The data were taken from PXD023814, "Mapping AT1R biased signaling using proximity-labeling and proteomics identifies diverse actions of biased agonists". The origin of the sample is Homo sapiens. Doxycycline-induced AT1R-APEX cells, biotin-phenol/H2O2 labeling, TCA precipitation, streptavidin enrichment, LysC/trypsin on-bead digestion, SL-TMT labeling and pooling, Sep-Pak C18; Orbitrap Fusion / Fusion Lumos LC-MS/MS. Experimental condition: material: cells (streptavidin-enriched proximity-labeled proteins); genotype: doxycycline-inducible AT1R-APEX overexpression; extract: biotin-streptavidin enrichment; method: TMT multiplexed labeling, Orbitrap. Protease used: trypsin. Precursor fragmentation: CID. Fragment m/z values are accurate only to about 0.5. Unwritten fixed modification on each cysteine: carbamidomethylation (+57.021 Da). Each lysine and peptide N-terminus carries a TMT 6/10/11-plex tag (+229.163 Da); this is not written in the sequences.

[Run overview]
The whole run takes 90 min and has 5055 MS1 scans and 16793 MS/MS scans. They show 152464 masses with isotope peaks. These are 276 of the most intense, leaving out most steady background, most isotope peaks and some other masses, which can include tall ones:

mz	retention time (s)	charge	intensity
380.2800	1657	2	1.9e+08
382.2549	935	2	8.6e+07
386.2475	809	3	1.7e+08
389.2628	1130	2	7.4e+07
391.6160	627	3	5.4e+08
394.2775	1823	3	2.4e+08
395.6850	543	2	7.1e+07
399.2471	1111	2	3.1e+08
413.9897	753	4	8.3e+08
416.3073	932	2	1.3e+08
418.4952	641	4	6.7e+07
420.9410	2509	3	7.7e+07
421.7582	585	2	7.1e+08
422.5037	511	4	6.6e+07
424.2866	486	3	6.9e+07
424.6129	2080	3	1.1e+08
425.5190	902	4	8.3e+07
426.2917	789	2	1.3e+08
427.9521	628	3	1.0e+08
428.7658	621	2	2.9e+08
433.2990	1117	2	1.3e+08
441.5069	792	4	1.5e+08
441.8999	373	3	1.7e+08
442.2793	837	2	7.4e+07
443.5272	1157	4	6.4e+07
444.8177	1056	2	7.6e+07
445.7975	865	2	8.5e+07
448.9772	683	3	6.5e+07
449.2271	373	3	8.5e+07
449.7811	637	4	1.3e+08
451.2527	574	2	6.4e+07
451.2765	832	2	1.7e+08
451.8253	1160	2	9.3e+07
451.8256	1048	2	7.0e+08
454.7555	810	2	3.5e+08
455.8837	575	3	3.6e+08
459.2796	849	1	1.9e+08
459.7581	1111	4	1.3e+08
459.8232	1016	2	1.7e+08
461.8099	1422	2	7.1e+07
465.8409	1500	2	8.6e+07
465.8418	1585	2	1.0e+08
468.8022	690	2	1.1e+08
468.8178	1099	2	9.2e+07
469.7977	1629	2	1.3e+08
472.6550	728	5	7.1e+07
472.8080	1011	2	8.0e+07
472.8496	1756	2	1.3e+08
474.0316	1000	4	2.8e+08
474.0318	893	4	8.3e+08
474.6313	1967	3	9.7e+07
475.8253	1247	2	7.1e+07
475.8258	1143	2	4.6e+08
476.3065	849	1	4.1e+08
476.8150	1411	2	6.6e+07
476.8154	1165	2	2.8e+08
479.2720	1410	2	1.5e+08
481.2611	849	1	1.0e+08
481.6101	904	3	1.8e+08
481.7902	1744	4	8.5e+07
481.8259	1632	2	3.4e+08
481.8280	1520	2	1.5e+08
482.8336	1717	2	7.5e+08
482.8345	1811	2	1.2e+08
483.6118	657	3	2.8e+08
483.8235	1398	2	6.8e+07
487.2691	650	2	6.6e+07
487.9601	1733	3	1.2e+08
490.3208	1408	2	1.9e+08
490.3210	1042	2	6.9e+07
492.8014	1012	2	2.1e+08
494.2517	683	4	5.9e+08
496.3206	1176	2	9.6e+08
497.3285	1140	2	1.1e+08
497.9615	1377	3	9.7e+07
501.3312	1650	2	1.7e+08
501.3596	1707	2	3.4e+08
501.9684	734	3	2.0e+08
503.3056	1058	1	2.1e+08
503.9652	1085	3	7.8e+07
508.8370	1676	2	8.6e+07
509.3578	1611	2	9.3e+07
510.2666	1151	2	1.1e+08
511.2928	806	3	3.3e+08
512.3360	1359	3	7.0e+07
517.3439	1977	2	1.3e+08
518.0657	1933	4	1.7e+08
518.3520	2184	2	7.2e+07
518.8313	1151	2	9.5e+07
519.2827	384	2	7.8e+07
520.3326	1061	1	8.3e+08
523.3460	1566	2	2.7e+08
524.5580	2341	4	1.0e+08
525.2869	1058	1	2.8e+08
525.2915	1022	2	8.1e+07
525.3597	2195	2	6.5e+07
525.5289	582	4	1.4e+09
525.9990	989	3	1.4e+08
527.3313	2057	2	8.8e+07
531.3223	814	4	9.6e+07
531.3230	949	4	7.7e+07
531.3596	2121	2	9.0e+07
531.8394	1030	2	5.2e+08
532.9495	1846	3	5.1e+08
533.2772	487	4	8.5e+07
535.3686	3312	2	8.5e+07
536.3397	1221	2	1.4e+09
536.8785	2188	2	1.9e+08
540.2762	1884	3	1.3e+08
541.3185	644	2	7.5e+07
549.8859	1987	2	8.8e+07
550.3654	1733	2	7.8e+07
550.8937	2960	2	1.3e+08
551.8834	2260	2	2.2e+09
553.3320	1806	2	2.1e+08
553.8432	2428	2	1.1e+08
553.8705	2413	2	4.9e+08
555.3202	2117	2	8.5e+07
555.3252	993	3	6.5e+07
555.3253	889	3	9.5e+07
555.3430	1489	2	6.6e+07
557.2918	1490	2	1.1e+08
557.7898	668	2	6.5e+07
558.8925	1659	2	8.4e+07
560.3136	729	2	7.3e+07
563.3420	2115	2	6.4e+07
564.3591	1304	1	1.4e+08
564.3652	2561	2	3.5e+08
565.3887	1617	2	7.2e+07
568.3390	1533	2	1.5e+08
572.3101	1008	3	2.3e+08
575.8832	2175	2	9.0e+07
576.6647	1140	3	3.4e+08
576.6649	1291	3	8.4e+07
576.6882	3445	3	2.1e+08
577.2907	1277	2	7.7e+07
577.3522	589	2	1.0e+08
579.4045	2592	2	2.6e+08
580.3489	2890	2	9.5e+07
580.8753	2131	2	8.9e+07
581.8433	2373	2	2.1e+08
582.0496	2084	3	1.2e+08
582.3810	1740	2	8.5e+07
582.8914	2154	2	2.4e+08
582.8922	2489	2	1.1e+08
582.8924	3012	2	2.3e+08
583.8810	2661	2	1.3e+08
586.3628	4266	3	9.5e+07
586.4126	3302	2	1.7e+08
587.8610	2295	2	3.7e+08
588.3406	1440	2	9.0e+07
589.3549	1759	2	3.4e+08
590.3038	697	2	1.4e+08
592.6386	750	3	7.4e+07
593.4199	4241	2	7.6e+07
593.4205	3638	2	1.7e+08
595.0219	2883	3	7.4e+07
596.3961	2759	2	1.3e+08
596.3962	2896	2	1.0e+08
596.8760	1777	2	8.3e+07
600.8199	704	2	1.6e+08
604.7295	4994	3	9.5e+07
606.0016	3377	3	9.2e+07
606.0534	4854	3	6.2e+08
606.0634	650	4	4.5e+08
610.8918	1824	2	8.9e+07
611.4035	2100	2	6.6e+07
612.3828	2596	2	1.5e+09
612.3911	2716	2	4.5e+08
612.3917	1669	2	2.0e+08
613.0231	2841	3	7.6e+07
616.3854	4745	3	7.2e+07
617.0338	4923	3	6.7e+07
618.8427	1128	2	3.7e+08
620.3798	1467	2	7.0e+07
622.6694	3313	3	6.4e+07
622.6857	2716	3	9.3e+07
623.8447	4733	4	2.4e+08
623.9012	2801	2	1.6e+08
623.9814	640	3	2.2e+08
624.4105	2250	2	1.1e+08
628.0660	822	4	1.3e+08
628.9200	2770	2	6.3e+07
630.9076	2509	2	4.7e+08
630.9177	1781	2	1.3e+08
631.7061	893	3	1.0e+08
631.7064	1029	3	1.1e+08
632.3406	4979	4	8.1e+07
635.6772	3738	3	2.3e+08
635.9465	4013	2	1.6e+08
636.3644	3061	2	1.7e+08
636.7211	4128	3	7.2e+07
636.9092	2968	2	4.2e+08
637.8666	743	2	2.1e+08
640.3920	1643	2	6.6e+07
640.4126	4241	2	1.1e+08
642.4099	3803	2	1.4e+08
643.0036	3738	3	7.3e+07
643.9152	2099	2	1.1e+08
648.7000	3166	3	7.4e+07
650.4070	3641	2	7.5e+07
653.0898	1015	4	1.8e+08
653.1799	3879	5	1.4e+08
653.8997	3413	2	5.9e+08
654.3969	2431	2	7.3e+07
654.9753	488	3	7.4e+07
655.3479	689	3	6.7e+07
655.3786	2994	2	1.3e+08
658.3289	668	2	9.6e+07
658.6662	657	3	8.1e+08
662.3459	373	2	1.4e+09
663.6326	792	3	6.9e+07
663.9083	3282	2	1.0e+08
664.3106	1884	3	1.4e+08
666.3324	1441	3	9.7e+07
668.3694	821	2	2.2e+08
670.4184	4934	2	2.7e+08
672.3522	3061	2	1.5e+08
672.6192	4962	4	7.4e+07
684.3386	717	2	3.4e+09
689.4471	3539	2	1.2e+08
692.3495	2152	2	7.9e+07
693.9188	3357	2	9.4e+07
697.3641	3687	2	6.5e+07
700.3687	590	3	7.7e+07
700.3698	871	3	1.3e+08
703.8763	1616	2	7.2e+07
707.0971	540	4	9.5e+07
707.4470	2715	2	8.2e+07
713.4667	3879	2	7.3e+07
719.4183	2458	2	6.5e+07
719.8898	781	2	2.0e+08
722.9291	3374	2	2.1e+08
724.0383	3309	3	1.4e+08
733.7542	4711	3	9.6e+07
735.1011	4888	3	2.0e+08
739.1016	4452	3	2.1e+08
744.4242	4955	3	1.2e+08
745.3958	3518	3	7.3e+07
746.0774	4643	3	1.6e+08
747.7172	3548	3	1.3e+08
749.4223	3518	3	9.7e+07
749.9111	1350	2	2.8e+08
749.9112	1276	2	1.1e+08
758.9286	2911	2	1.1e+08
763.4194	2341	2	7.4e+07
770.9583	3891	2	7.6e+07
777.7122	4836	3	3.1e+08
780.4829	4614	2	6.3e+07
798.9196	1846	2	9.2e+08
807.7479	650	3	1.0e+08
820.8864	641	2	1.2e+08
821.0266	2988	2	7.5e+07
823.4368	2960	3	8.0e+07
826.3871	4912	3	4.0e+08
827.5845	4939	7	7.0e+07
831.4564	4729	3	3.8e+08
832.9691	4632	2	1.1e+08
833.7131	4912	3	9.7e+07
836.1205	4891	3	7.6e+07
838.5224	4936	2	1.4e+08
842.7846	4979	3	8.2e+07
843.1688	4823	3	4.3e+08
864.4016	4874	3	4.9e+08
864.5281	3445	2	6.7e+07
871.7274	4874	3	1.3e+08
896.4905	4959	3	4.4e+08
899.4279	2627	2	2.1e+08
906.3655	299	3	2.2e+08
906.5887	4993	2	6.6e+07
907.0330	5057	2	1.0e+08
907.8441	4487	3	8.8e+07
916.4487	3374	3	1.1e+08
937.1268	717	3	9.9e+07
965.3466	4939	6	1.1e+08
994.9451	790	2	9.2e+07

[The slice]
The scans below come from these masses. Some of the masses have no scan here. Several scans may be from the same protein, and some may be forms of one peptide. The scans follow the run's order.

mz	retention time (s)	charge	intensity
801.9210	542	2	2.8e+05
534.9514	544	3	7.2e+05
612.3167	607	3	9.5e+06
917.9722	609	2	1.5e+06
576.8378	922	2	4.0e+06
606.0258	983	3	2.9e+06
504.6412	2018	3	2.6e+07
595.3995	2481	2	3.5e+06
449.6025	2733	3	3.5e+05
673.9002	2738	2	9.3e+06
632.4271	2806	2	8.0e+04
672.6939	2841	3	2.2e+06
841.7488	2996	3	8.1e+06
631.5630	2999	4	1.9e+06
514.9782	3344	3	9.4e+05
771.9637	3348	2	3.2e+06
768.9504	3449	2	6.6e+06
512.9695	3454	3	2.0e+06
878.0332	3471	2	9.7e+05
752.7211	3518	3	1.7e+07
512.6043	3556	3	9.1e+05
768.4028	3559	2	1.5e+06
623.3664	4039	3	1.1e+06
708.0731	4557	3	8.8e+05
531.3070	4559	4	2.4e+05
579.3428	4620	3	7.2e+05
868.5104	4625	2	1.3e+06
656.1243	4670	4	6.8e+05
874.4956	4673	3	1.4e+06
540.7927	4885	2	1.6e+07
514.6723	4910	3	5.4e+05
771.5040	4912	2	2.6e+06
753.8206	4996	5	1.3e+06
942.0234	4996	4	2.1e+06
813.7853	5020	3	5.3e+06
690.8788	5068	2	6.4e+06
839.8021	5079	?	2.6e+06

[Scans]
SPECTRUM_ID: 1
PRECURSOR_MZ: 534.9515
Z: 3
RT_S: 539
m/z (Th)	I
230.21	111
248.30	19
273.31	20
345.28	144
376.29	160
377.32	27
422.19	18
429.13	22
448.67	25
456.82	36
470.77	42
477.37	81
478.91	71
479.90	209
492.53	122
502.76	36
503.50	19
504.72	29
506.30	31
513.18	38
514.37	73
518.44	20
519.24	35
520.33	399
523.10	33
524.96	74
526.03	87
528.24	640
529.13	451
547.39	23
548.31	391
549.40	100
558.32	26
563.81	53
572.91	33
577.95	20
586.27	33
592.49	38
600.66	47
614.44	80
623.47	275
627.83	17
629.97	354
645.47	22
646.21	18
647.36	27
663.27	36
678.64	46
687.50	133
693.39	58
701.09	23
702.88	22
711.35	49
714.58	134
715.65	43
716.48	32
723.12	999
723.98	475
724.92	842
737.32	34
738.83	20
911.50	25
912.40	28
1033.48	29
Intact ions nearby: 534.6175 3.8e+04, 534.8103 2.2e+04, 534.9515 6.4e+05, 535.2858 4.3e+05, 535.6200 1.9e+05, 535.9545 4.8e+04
Call: DSSQLGTDATK and a sodium ion in place of a proton (+21.982 Da), position not fixed by the fragments
How sure: 90%
From: Band 4.1-like protein 2 (EPB41L2, O43491)
Interpreted peaks:
345.28	b1
376.29	y1
377.32	y1 M+1
477.37	y2
478.91	y7 2+
519.24	b3
528.24	b8 2+
548.31	y3
549.40	y3 M+1
563.81	b9 2+
586.27	y9 2+
614.44	b10 2+
629.97	y10 2+
647.36	b4

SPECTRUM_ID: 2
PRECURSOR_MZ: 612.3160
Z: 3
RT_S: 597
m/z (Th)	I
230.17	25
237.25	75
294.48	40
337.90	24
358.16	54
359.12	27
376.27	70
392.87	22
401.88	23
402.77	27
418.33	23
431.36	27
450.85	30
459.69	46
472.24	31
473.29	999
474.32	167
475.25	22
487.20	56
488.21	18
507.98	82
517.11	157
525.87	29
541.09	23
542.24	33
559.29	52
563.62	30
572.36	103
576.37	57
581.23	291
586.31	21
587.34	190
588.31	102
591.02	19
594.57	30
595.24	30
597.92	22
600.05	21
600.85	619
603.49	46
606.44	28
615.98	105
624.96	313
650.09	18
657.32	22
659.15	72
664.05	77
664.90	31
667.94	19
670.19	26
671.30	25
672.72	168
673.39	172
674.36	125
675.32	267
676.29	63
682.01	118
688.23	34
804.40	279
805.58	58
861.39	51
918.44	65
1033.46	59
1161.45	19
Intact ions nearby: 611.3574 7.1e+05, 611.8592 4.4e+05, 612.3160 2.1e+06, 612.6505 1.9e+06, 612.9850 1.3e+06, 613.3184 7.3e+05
Call: GMGTVEGGDQSNPK
How sure: 99%
From: Treacle protein (TCOF1, Q13428)
Interpreted peaks:
237.25	y2 2+
376.27	y1
418.33	b2
431.36	b7 2+
473.29	y2
474.32	y2 M+1
517.11	b9 2+
572.36	b10-H2O 2+ or y9-NH3 2+
576.37	b4
581.23	b10 2+ or y9 2+
587.34	y3
615.98	b11-H2O 2+
624.96	b11 2+
674.36	y4
675.32	b5
676.29	b5 M+1
682.01	b12 2+
804.40	b6
805.58	b6 M+1
861.39	b7
918.44	b8
1033.46	b9
1161.45	b10

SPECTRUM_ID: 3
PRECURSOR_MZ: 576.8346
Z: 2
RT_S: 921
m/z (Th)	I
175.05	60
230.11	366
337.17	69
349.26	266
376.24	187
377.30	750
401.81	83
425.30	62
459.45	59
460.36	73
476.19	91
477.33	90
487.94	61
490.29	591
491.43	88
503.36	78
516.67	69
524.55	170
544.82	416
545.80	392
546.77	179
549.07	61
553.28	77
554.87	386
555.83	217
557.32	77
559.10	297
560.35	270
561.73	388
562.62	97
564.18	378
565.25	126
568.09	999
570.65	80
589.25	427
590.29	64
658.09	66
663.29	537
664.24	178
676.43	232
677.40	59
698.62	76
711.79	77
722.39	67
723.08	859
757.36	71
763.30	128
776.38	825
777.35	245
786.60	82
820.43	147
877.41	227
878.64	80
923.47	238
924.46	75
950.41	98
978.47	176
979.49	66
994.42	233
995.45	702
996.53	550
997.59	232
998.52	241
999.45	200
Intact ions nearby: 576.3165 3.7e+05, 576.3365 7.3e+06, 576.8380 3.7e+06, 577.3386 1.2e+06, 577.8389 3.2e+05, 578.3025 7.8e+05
Call: FLVSSGGTR
How sure: 99%
From: Centrosomal protein of 170 kDa (CEP170, Q5SW79)
Interpreted peaks:
175.05	y1
349.26	a1
377.30	b1
490.29	b2
491.43	b2 M+1
564.18	y6
565.25	y6 M+1
568.09	prec-H2O 2+
589.25	b3
590.29	b3 M+1
663.29	y7
664.24	y7 M+1
676.43	b4
677.40	b4 M+1
763.30	b5
776.38	y8
777.35	y8 M+1
820.43	b6
877.41	b7
978.47	b8
979.49	b8 M+1

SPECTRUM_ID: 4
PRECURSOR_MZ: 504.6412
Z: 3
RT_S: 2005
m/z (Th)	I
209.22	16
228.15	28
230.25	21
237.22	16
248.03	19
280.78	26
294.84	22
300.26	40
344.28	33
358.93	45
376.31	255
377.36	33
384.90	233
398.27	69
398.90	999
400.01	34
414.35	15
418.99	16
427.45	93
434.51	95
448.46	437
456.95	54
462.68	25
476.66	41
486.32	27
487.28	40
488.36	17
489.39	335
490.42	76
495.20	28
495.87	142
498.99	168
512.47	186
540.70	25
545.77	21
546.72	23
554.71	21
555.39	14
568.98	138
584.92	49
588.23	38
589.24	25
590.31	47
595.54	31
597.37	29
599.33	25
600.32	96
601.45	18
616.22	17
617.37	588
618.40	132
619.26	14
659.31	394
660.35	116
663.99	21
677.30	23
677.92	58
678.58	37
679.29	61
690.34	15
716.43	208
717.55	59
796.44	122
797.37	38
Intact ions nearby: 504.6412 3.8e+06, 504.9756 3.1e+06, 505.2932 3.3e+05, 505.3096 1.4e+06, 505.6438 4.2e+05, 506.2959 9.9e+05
Call: NPFAHVQLK
How sure: 99%
From: BAR/IMD domain-containing adapter protein 2 (BAIAP2, Q9UQB8)
Interpreted peaks:
344.28	b1
376.31	y1
377.36	y1 M+1
398.90	b5 2+
427.45	y5 2+
448.46	b6 2+
489.39	y2
490.42	y2 M+1
498.99	prec-H2O 3+
512.47	b7 2+
568.98	b8 2+
584.92	y8 2+
588.23	b3
600.32	y3-NH3
601.45	y3-NH3 M+1
617.37	y3
618.40	y3 M+1
659.31	b4
660.35	b4 M+1
716.43	y4
717.55	y4 M+1
796.44	b5
797.37	b5 M+1

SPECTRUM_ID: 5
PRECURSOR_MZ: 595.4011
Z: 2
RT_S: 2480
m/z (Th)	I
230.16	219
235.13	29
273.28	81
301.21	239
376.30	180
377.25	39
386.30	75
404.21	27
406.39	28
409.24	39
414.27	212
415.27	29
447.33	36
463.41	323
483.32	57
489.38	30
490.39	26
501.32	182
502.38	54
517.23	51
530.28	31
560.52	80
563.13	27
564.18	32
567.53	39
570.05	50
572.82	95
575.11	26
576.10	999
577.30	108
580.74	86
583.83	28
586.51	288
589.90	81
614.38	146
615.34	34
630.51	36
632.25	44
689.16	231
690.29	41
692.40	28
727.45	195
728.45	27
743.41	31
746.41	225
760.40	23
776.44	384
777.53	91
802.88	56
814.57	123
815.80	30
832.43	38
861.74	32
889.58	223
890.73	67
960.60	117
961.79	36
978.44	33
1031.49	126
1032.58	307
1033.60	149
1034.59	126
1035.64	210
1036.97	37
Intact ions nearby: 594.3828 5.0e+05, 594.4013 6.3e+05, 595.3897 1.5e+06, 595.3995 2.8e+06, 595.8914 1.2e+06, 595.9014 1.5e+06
Call: AISLLSK
How sure: 30%
Could also be: ALSLISK (30%); ALSLLSK (30%)
I/L variants: identical fragment masses.
From: Damage-control phosphatase ARMT1 (ARMT1, Q9H993) (or a close relative)
Interpreted peaks for the first candidate:
273.28	a1
301.21	b1
376.30	y1
377.25	y1 M+1
386.30	a2
414.27	b2
415.27	b2 M+1
463.41	y2
483.32	b3-H2O
501.32	b3
502.38	b3 M+1
586.51	prec-H2O 2+
614.38	b4
615.34	b4 M+1
727.45	b5
728.45	b5 M+1
776.44	y5
777.53	y5 M+1
814.57	b6
889.58	y6
890.73	y6 M+1

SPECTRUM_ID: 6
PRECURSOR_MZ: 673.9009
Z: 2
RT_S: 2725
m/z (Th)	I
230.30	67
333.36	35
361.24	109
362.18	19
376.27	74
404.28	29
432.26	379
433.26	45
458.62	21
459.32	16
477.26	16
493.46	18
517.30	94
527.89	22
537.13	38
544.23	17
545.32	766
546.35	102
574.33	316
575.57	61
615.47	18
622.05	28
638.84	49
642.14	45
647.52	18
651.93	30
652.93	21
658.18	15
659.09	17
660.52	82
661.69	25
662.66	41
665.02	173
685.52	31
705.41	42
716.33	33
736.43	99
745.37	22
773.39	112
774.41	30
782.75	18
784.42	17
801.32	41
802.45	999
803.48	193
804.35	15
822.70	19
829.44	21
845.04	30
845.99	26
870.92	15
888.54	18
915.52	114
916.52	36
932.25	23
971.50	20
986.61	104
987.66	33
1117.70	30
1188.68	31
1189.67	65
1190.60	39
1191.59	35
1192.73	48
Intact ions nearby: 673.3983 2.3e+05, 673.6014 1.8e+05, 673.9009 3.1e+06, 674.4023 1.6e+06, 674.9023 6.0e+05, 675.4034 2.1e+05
Call: MALPMPTK
How sure: 99%
From: Disco-interacting protein 2 homolog B (DIP2B, Q9P265)
Interpreted peaks:
361.24	b1
362.18	b1 M+1
376.27	y1
404.28	a2
432.26	b2
433.26	b2 M+1
477.26	y2
517.30	a3
545.32	b3
546.35	b3 M+1
574.33	y3
665.02	prec-H2O 2+
705.41	y4
745.37	a5
773.39	b5
774.41	b5 M+1
784.42	y5-H2O
802.45	y5
803.48	y5 M+1
915.52	y6
916.52	y6 M+1
971.50	b7
986.61	y7
987.66	y7 M+1

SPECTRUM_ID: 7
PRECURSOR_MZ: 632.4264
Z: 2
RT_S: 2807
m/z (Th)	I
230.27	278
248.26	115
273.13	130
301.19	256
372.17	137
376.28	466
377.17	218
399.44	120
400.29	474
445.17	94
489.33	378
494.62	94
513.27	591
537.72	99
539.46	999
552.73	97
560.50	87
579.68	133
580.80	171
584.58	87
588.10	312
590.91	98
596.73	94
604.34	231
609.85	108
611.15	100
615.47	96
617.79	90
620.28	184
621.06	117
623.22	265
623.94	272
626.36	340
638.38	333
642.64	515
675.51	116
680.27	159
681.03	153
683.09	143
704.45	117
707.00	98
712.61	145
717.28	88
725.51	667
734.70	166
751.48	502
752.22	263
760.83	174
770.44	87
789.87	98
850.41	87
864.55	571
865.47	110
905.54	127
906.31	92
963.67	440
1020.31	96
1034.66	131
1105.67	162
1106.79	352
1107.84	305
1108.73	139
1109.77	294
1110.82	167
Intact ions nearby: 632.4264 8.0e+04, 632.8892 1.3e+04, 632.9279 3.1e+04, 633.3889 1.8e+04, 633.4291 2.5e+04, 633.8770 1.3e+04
Call: AVILVYK
How sure: 99%
From: Rho guanine nucleotide exchange factor TIAM2 (TIAM2, Q8IVF5)
Interpreted peaks:
273.13	a1
301.19	b1
376.28	y1
400.29	b2
513.27	b3
539.46	y2
626.36	b4
638.38	y3
725.51	b5
751.48	y4
864.55	y5
865.47	y5 M+1
963.67	y6

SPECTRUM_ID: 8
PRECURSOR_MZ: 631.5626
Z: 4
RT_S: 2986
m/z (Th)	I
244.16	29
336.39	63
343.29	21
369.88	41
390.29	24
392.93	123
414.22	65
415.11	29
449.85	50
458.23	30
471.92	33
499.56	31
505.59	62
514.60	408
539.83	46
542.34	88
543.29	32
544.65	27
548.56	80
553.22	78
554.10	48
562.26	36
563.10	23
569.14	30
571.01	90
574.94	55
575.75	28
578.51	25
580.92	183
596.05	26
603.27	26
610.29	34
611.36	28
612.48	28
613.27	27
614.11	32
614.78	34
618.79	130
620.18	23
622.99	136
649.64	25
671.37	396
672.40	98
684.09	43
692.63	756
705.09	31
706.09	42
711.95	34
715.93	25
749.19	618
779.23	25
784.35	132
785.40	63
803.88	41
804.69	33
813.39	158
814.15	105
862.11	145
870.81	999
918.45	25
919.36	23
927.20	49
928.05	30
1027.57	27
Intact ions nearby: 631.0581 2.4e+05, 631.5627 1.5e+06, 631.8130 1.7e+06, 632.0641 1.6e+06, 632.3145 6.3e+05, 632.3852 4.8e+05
Call: IAQELNELDYYDSHNVNTR
How sure: 99%
From: Alpha-actinin-4 (ACTN4, O43707)
Interpreted peaks:
343.29	b1
390.29	y3
392.93	b5 2+
514.60	a3 or b7 2+
542.34	b3
543.29	b3 M+1
553.22	y9 2+
571.01	b8 2+
580.92	y14 3+
603.27	y5
671.37	b4
672.40	b4 M+1
692.63	y11 2+
749.19	y12 2+
784.35	b5
785.40	b5 M+1
813.39	y13 2+
870.81	y14 2+
1027.57	b7

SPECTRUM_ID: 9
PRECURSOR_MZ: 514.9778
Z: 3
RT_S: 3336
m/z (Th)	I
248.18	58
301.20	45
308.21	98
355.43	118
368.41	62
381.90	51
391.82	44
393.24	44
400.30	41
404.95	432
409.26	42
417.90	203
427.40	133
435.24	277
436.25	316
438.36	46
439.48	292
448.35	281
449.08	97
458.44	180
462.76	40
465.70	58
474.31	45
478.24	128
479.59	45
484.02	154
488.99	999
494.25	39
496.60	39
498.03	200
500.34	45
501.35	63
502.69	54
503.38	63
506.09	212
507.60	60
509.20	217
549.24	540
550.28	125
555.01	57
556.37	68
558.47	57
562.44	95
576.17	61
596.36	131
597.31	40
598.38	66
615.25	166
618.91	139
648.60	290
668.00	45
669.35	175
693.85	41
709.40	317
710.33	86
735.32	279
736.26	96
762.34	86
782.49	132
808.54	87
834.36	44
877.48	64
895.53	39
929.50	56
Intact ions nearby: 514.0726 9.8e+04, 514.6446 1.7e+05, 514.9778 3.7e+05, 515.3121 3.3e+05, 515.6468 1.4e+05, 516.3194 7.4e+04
Call: IGPVLVSVNPYR
How sure: 99%
From: Unconventional myosin-Ic (MYO1C, O00159)
Interpreted peaks:
368.41	y6 2+
400.30	b2
404.95	b6 2+
417.90	y7 2+
435.24	y3
439.48	b7-H2O 2+
448.35	b7 2+
474.31	y8 2+
488.99	b8-H2O 2+
498.03	b8 2+
509.20	prec-H2O 3+
549.24	y4
550.28	y4 M+1
555.01	b9 2+
596.36	b4
597.31	b4 M+1
709.40	b5
710.33	b5 M+1
735.32	y6
736.26	y6 M+1
808.54	b6
834.36	y7
895.53	b7
929.50	y8-H2O

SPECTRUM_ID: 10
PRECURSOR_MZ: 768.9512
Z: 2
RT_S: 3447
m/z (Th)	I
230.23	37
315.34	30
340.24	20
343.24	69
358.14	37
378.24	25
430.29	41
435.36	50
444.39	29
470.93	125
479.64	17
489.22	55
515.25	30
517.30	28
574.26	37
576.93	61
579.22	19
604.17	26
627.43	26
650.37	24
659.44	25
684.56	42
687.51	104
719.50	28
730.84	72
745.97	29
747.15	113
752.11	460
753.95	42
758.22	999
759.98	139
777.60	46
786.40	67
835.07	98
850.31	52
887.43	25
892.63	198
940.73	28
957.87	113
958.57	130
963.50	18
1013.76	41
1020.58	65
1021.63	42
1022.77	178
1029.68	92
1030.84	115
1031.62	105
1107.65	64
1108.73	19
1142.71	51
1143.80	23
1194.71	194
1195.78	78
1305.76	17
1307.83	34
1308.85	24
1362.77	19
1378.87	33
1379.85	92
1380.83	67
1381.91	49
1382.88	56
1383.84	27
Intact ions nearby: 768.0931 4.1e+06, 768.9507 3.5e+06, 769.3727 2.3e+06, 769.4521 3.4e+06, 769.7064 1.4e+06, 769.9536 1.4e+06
Call: LSSGLVTAALYGR
How sure: 99%
From: Biotinidase (BTD, P43251)
Interpreted peaks:
315.34	a1
343.24	b1
378.24	y3-NH3
430.29	b2
517.30	b3
574.26	b4
650.37	y6
659.44	a5
687.51	b5
759.98	prec-H2O 2+
786.40	b6
887.43	b7
958.57	b8
1020.58	y10
1021.63	y10 M+1
1029.68	b9
1107.65	y11
1108.73	y11 M+1
1142.71	b10
1143.80	b10 M+1
1194.71	y12
1195.78	y12 M+1
1305.76	b11
1362.77	b12

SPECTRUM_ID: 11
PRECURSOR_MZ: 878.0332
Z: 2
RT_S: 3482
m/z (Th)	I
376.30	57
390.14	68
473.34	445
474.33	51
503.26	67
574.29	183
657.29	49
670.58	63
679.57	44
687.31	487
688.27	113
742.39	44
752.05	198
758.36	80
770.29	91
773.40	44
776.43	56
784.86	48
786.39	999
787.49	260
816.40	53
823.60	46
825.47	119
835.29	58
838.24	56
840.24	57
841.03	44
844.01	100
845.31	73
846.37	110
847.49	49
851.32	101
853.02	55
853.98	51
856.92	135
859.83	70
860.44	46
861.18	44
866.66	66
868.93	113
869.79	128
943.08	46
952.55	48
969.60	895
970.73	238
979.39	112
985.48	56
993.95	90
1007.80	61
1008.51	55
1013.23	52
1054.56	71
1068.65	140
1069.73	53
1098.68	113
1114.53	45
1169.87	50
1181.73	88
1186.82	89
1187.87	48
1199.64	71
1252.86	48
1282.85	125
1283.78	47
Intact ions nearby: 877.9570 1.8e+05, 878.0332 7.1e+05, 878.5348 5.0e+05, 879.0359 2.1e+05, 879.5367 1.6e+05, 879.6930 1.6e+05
Call: CLALVPANTLPK
How sure: 99%
From: Disco-interacting protein 2 homolog B (DIP2B, Q9P265) (or a close relative)
Interpreted peaks:
376.30	y1
390.14	b1
473.34	y2
474.33	y2 M+1
503.26	b2
574.29	b3
687.31	b4 or y4
786.39	b5
787.49	b5 M+1
868.93	prec-H2O 2+
869.79	prec-NH3 2+
952.55	y7-NH3
969.60	y7
970.73	y7 M+1
1068.65	y8
1069.73	y8 M+1
1181.73	y9
1252.86	y10
1282.85	b10
1283.78	b10 M+1

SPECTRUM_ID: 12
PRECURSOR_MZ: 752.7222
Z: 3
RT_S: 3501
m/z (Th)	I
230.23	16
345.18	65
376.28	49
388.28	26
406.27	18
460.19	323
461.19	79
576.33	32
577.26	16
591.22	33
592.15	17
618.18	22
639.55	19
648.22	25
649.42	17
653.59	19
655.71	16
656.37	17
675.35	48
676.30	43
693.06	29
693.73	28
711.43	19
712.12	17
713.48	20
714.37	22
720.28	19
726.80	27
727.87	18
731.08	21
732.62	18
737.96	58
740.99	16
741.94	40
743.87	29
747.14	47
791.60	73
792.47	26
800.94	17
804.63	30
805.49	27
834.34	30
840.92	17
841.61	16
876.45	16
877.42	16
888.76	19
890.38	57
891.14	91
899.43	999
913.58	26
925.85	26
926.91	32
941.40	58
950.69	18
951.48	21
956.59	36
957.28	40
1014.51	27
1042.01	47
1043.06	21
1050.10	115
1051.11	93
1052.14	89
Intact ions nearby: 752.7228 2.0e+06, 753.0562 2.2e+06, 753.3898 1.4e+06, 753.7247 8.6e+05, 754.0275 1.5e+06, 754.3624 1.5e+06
Call: no peptide assigned

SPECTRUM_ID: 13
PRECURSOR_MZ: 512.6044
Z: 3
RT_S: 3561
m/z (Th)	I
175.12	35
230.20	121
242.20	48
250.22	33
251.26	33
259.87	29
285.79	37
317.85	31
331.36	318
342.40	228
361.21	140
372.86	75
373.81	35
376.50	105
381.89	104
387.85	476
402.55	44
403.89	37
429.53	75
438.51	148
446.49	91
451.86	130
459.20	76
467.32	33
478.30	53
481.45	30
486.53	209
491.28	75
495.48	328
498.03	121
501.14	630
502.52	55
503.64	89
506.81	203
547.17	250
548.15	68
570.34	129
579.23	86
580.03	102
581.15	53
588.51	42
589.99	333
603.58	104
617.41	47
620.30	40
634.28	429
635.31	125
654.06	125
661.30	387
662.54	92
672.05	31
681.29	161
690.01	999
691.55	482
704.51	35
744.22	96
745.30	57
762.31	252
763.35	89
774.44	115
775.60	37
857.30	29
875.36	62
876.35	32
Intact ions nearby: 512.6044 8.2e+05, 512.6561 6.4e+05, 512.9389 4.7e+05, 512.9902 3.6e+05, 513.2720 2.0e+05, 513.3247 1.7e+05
Call: SAICIQSWWR
How sure: 99%
From: Unconventional myosin-Ic (MYO1C, O00159)
Interpreted peaks:
175.12	y1
331.36	b4 2+
361.21	y2
381.89	y5 2+
387.85	b5 2+
438.51	y6 2+
451.86	b6 2+
495.48	b7 2+
501.14	b3
506.81	prec-H2O 3+
547.17	y3
548.15	y3 M+1
579.23	b8-H2O 2+
634.28	y4
635.31	y4 M+1
661.30	b4
681.29	b9 2+
762.31	y5
763.35	y5 M+1
774.44	b5
775.60	b5 M+1
875.36	y6
876.35	y6 M+1

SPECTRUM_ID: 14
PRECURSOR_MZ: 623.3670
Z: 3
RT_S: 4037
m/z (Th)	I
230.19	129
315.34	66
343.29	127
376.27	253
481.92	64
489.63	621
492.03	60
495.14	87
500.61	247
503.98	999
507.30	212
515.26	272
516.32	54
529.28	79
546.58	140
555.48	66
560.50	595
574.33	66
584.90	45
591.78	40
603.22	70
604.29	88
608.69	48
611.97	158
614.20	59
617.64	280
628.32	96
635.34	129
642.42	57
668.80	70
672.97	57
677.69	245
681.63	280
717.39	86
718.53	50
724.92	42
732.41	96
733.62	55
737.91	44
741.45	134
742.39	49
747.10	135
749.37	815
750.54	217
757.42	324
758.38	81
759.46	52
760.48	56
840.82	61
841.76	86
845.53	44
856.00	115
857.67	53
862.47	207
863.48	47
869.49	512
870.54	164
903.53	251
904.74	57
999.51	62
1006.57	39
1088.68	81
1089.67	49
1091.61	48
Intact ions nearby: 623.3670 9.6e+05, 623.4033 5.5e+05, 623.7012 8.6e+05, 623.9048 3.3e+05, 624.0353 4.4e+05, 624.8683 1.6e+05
Call: VADLLQHINQMK
How sure: 99%
From: Receptor-type tyrosine-protein phosphatase U (PTPRU, Q92729)
Interpreted peaks:
376.27	y1
500.61	y6 2+
503.98	b7 2+
507.30	y2
515.26	b3
516.32	b3 M+1
560.50	b8 2+
628.32	b4
635.34	y3
677.69	y9 2+
681.63	b10 2+
732.41	y4-NH3
737.91	b11-H2O 2+
741.45	b5
742.39	b5 M+1
747.10	b11 2+
749.37	y4
750.54	y4 M+1
845.53	y5-NH3
862.47	y5
863.48	y5 M+1
869.49	b6
870.54	b6 M+1
999.51	y6
1006.57	b7

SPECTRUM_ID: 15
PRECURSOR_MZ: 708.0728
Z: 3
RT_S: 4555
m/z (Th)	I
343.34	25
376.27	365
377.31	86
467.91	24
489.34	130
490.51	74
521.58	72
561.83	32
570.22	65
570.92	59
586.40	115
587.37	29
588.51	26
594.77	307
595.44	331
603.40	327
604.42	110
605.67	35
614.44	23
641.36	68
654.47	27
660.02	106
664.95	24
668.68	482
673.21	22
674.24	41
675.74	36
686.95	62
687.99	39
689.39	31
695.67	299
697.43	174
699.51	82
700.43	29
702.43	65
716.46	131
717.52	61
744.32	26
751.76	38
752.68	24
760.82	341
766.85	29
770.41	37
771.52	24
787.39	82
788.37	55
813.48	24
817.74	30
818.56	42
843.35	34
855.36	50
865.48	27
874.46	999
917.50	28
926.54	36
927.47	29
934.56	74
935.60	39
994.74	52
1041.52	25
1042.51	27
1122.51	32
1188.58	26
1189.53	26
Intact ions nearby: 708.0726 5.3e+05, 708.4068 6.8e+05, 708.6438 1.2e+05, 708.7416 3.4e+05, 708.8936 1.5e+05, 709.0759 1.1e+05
Call: ITSGNPQNFFAINIK
How sure: 99%
From: Protocadherin Fat 3 (FAT3, Q8TDW7)
Interpreted peaks:
343.34	b1
376.27	y1
377.31	y1 M+1
489.34	y2
586.40	y3-NH3
587.37	y3-NH3 M+1
594.77	b9 2+
603.40	y3
604.42	y3 M+1
668.68	b10 2+
699.51	y4-NH3
700.43	y4-NH3 M+1
702.43	b5
716.46	y4
717.52	y4 M+1
760.82	b12 2+
787.39	y5 or y12-H2O 2+
874.46	b14 2+
917.50	y6-NH3
934.56	y6
935.60	y6 M+1
1041.52	b8
1188.58	b9

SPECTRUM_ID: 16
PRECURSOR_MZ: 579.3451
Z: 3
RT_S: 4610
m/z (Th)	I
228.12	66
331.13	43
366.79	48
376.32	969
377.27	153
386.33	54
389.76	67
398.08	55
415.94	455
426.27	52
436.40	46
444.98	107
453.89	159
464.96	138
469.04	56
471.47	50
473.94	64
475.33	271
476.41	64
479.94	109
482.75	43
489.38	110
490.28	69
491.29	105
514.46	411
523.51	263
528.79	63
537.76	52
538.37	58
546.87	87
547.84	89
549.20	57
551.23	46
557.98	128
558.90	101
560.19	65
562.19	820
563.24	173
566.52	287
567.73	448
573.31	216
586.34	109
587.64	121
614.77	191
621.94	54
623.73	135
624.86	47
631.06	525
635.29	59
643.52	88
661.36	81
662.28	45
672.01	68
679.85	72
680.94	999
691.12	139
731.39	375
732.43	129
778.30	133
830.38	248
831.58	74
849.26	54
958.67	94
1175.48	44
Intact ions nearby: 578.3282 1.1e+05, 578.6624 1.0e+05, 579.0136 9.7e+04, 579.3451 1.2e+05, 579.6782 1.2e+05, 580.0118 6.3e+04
Call: FALGLVQSEWK
How sure: 99%
From: Protocadherin Fat 3 (FAT3, Q8TDW7)
Interpreted peaks:
376.32	y1
389.76	y4 2+
415.94	b6 2+
453.89	y5 2+
479.94	b7 2+
514.46	b8-H2O 2+
523.51	b8 2+
562.19	y2
563.24	y2 M+1
573.31	prec-H2O 3+
587.64	b9 2+
680.94	b10 2+
691.12	y3
731.39	b5
732.43	b5 M+1
778.30	y4
830.38	b6
831.58	b6 M+1
958.67	b7
1175.48	y8

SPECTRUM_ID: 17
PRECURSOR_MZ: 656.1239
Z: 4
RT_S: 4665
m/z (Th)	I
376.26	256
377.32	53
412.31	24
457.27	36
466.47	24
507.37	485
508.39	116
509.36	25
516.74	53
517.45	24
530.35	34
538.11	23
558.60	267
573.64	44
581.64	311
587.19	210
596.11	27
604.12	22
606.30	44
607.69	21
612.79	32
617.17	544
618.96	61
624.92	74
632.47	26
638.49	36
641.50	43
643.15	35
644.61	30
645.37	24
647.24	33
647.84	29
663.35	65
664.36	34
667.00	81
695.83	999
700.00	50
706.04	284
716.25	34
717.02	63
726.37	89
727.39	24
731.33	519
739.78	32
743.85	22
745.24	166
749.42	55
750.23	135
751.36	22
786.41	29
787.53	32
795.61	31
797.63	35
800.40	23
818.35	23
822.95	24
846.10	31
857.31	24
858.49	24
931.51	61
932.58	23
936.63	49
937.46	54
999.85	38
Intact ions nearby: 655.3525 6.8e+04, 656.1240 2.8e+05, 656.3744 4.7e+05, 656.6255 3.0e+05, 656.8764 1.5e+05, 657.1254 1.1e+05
Call: LFAAVSITTGQAAPSQVSGVMK
How sure: 99%
From: Ephrin type-A receptor 7 (EPHA7, Q15375)
Interpreted peaks:
376.26	y1
377.32	y1 M+1
507.37	y2
508.39	y2 M+1
581.64	y9 2+
606.30	y3
617.17	y10 2+
632.47	b4
663.35	y4
664.36	y4 M+1
695.83	b12 2+
731.33	b5 or b13 2+
745.24	y13 2+
750.23	y5
751.36	y5 M+1
818.35	b6
931.51	b7
932.58	b7 M+1

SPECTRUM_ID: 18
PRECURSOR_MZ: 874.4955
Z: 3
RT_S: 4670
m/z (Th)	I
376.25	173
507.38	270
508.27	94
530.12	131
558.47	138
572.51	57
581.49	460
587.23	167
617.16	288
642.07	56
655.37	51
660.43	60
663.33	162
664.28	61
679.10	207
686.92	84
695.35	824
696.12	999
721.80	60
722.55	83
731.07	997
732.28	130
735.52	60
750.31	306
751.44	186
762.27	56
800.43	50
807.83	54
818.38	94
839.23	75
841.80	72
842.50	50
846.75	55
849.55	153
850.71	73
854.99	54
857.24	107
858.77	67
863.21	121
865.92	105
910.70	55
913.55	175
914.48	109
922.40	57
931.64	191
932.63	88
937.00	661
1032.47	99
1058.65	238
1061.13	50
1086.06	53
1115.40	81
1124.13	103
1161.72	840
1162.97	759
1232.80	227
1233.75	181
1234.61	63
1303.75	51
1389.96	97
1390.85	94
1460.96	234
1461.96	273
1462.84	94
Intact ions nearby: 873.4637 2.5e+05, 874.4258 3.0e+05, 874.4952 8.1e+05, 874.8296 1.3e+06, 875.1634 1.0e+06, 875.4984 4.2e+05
The same neutral mass as scan 17, in a different charge state and at about the same time. Recurring here: scan 17's b7, b12 2+, y1, y2, y4, y5, y9 2+ and y10 2+.
Call: LFAAVSITTGQAAPSQVSGVMK
How sure: 99%
From: Ephrin type-A receptor 7 (EPHA7, Q15375)
Interpreted peaks:
376.25	y1
507.38	y2
508.27	y2 M+1
581.49	y9 2+
617.16	y10 2+
663.33	y4
664.28	y4 M+1
695.35	b12 2+
731.07	b13 2+
750.31	y5
751.44	y5 M+1
800.43	b6-H2O
818.38	b6
849.55	y6
850.71	y6 M+1
913.55	b7-H2O
914.48	b7-H2O M+1
931.64	b7
932.63	b7 M+1
937.00	b17 2+
1161.72	y9
1232.80	y10
1233.75	y10 M+1
1303.75	y11
1389.96	b12
1390.85	b12 M+1
1460.96	b13

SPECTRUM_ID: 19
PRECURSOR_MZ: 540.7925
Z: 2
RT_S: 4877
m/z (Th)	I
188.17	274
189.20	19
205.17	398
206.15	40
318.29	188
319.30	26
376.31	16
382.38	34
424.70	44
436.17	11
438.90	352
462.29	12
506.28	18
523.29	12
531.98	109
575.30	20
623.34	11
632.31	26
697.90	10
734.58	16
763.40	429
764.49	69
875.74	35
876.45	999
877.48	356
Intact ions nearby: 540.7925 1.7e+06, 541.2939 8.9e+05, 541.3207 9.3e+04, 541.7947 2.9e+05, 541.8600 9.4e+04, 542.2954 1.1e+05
Call: MTLGMIW
How sure: 99%
From: Alpha-actinin-4 (ACTN4, O43707) (or a close relative)
Interpreted peaks:
188.17	y1-NH3
205.17	y1
318.29	y2
462.29	b2
531.98	prec-H2O 2+
575.30	b3
632.31	b4
763.40	b5
764.49	b5 M+1
876.45	b6
877.48	b6 M+1

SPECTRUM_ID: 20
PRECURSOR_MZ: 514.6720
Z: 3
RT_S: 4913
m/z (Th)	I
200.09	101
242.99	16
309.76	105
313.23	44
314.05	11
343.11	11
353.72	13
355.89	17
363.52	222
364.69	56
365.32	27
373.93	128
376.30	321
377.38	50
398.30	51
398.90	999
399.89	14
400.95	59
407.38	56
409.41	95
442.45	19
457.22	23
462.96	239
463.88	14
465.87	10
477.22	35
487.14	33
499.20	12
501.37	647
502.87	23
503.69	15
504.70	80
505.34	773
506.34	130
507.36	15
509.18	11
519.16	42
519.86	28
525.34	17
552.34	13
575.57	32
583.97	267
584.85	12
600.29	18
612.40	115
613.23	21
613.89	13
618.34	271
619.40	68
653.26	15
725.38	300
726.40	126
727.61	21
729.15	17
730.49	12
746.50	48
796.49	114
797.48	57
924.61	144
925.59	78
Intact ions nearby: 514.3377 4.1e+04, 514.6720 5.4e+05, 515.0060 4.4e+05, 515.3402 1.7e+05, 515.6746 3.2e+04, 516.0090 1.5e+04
Call: IVGLLAQLEK
How sure: 99%
From: Cytosolic carboxypeptidase 1 (AGTPBP1, Q9UPW5)
Interpreted peaks:
309.76	y3 2+
363.52	b5 2+
373.93	y4 2+
376.30	y1
377.38	y1 M+1
398.90	b6 2+
409.41	y5 2+
462.96	b7 2+
505.34	y2
506.34	y2 M+1
583.97	b9 2+
612.40	b4
613.23	b4 M+1
618.34	y3
619.40	y3 M+1
725.38	b5
726.40	b5 M+1
746.50	y4
796.49	b6
797.48	b6 M+1
924.61	b7
925.59	b7 M+1

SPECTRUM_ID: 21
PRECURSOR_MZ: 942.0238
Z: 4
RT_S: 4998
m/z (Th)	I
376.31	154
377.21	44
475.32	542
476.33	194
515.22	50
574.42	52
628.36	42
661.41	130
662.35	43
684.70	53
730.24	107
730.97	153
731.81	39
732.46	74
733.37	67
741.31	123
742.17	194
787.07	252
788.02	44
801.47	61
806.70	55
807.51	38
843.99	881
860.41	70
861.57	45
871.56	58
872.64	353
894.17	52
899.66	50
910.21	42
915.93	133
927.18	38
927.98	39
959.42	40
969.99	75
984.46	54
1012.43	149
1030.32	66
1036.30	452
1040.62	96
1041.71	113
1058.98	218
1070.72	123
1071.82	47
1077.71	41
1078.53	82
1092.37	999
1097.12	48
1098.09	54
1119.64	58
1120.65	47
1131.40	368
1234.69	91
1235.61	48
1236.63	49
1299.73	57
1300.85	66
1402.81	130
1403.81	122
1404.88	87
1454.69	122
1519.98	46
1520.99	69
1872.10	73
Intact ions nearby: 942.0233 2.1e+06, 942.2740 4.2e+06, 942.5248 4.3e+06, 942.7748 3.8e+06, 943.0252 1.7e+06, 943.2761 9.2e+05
Call: TLALQSNITQCLLGQPWPLNEAQVQASVVK
How sure: 99%
From: Treacle protein (TCOF1, Q13428)
Interpreted peaks:
376.31	y1
377.21	y1 M+1
475.32	y2
476.33	y2 M+1
515.22	b3
574.42	y3
628.36	b4
661.41	y4
662.35	y4 M+1
732.46	y5
787.07	b12 2+
806.70	y13 2+
860.41	y6
861.57	y6 M+1
899.66	y14 2+
927.18	b15-H2O 2+
1012.43	y16 2+
1040.62	y17 2+
1070.72	b8
1071.82	b8 M+1
1077.71	b17 2+
1097.12	y18 2+
1299.73	b10

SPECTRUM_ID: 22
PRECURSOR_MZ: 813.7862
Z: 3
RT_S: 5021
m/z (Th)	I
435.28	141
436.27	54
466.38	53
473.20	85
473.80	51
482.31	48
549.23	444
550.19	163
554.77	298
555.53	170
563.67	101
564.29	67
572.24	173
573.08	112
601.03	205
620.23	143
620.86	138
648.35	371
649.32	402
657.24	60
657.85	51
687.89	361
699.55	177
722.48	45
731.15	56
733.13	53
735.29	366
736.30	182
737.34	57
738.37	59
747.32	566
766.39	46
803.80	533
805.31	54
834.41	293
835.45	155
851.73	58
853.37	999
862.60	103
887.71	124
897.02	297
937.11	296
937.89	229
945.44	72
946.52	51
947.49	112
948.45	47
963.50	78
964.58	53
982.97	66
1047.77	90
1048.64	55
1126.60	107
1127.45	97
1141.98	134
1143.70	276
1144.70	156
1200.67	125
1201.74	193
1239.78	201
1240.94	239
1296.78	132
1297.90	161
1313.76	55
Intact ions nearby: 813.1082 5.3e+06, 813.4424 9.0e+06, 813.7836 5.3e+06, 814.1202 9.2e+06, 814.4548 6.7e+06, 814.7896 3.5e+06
Against scan 9, the neutral mass is about 896.43 Da heavier. Shared peaks include scan 9's y3, y4, y6 and y7. Moved by the same mass, divided by the ion's charge: that scan's b2 to 1296.78 (b9 here), b6 2+ to 853.37 (b13 2+ here).
Call: ENLIYTYIGPVLVSVNPYR
How sure: 99%
From: Unconventional myosin-Ic (MYO1C, O00159)
Interpreted peaks:
435.28	y3
436.27	y3 M+1
473.20	b2
549.23	y4
550.19	y4 M+1
572.24	y10 2+
601.03	y11 2+
648.35	y5
649.32	b9 2+
657.24	y12 2+
699.55	b4
735.29	y6
736.30	y6 M+1
747.32	b11 2+
803.80	b12 2+
834.41	y7
835.45	y7 M+1
853.37	b13 2+
887.71	b14-H2O 2+
937.11	b15-H2O 2+
945.44	b6-H2O
947.49	y8
948.45	y8 M+1
963.50	b6
964.58	b6 M+1
1126.60	b7
1127.45	b7 M+1
1143.70	y10
1144.70	y10 M+1
1200.67	y11
1239.78	b8
1296.78	b9
1313.76	y12

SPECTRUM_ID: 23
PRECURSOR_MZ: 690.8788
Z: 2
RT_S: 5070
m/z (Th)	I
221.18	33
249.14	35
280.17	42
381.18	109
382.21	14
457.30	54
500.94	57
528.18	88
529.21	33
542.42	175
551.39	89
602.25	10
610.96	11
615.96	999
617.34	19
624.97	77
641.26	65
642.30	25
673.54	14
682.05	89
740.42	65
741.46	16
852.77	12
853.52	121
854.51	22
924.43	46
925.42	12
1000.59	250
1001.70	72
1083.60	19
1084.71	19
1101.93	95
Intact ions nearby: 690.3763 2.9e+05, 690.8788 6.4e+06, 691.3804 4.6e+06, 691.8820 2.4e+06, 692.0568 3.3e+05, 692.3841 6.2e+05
Call: NLPWLFTFN
How sure: 99%
From: Band 4.1-like protein 2 (EPB41L2, O43491)
Interpreted peaks:
280.17	y2
381.18	y3
382.21	y3 M+1
457.30	b2
528.18	y4
529.21	y4 M+1
641.26	y5
642.30	y5 M+1
682.05	prec-H2O 2+
740.42	b4
741.46	b4 M+1
853.52	b5
854.51	b5 M+1
924.43	y7
925.42	y7 M+1
1000.59	b6
1001.70	b6 M+1
1083.60	b7-H2O

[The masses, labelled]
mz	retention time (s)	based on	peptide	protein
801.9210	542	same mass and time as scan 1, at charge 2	DSSQLGTDATK + a sodium ion in place of a proton (+21.982 Da) (site open)	EPB41L2
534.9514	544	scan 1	DSSQLGTDATK plus a sodium ion in place of a proton (+21.982 Da), site not determined	EPB41L2
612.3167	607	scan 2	GMGTVEGGDQSNPK	TCOF1
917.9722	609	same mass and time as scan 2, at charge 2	GMGTVEGGDQSNPK	TCOF1
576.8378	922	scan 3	FLVSSGGTR	CEP170
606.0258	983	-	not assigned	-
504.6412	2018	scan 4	NPFAHVQLK	BAIAP2
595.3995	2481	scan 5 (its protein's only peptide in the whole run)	AISLLSK (I or L uncertain)	ARMT1 (or a close relative) (rests on one peptide)
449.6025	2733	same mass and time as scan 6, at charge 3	MALPMPTK	DIP2B
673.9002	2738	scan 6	MALPMPTK	DIP2B
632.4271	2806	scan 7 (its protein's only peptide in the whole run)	AVILVYK	TIAM2 (rests on one peptide)
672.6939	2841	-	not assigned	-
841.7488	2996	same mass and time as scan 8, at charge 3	IAQELNELDYYDSHNVNTR	ACTN4
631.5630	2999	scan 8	IAQELNELDYYDSHNVNTR	ACTN4
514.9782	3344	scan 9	IGPVLVSVNPYR	MYO1C
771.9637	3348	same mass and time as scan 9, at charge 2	IGPVLVSVNPYR	MYO1C
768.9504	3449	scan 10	LSSGLVTAALYGR	BTD
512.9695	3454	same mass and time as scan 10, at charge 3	LSSGLVTAALYGR	BTD
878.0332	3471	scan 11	CLALVPANTLPK	DIP2B (or a close relative)
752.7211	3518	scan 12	not assigned	-
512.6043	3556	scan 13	SAICIQSWWR	MYO1C
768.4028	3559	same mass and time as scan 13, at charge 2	SAICIQSWWR	MYO1C
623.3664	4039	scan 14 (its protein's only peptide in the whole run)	VADLLQHINQMK	PTPRU (rests on one peptide)
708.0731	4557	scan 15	ITSGNPQNFFAINIK	FAT3
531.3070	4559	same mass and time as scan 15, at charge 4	ITSGNPQNFFAINIK	FAT3
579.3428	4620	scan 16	FALGLVQSEWK	FAT3
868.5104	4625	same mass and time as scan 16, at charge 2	FALGLVQSEWK	FAT3
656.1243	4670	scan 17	LFAAVSITTGQAAPSQVSGVMK	EPHA7
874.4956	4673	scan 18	LFAAVSITTGQAAPSQVSGVMK	EPHA7
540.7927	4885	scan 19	MTLGMIW	ACTN4 (or a close relative)
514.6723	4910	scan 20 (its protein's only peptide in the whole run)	IVGLLAQLEK	AGTPBP1 (rests on one peptide)
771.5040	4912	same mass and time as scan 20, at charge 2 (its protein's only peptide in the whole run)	IVGLLAQLEK	AGTPBP1 (rests on one peptide)
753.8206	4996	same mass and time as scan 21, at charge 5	TLALQSNITQCLLGQPWPLNEAQVQASVVK	TCOF1
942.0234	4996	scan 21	TLALQSNITQCLLGQPWPLNEAQVQASVVK	TCOF1
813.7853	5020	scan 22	ENLIYTYIGPVLVSVNPYR	MYO1C
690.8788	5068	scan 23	NLPWLFTFN	EPB41L2
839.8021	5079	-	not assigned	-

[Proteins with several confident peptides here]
- Scans 1 and 23: 2 peptides of Band 4.1-like protein 2 (EPB41L2, O43491). These scans cover residues 14-24 and 285-293 of its 1005 residues.
- Scans 2 and 21: 2 peptides of Treacle protein (TCOF1, Q13428). These scans cover residues 1288-1317 and 1424-1437 of its 1488 residues.
- Scans 6 and 11: 2 peptides of Disco-interacting protein 2 homolog B (DIP2B, Q9P265). These scans cover residues 119-126 and 895-906 of its 1576 residues. 1 of the peptides could also come from a close relative.
- Scans 8 and 19: 2 peptides of Alpha-actinin-4 (ACTN4, O43707). These scans cover residues 141-147 and 476-494 of its 911 residues. 1 of the peptides could also come from a close relative.
- Scans 9, 13 and 22: 3 peptides of Unconventional myosin-Ic (MYO1C, O00159). These scans cover residues 73-91 and 760-769 of its 1063 residues.
- Scans 15 and 16: 2 peptides of Protocadherin Fat 3 (FAT3, Q8TDW7). These scans cover residues 1187-1201 and 2973-2983 of its 4557 residues.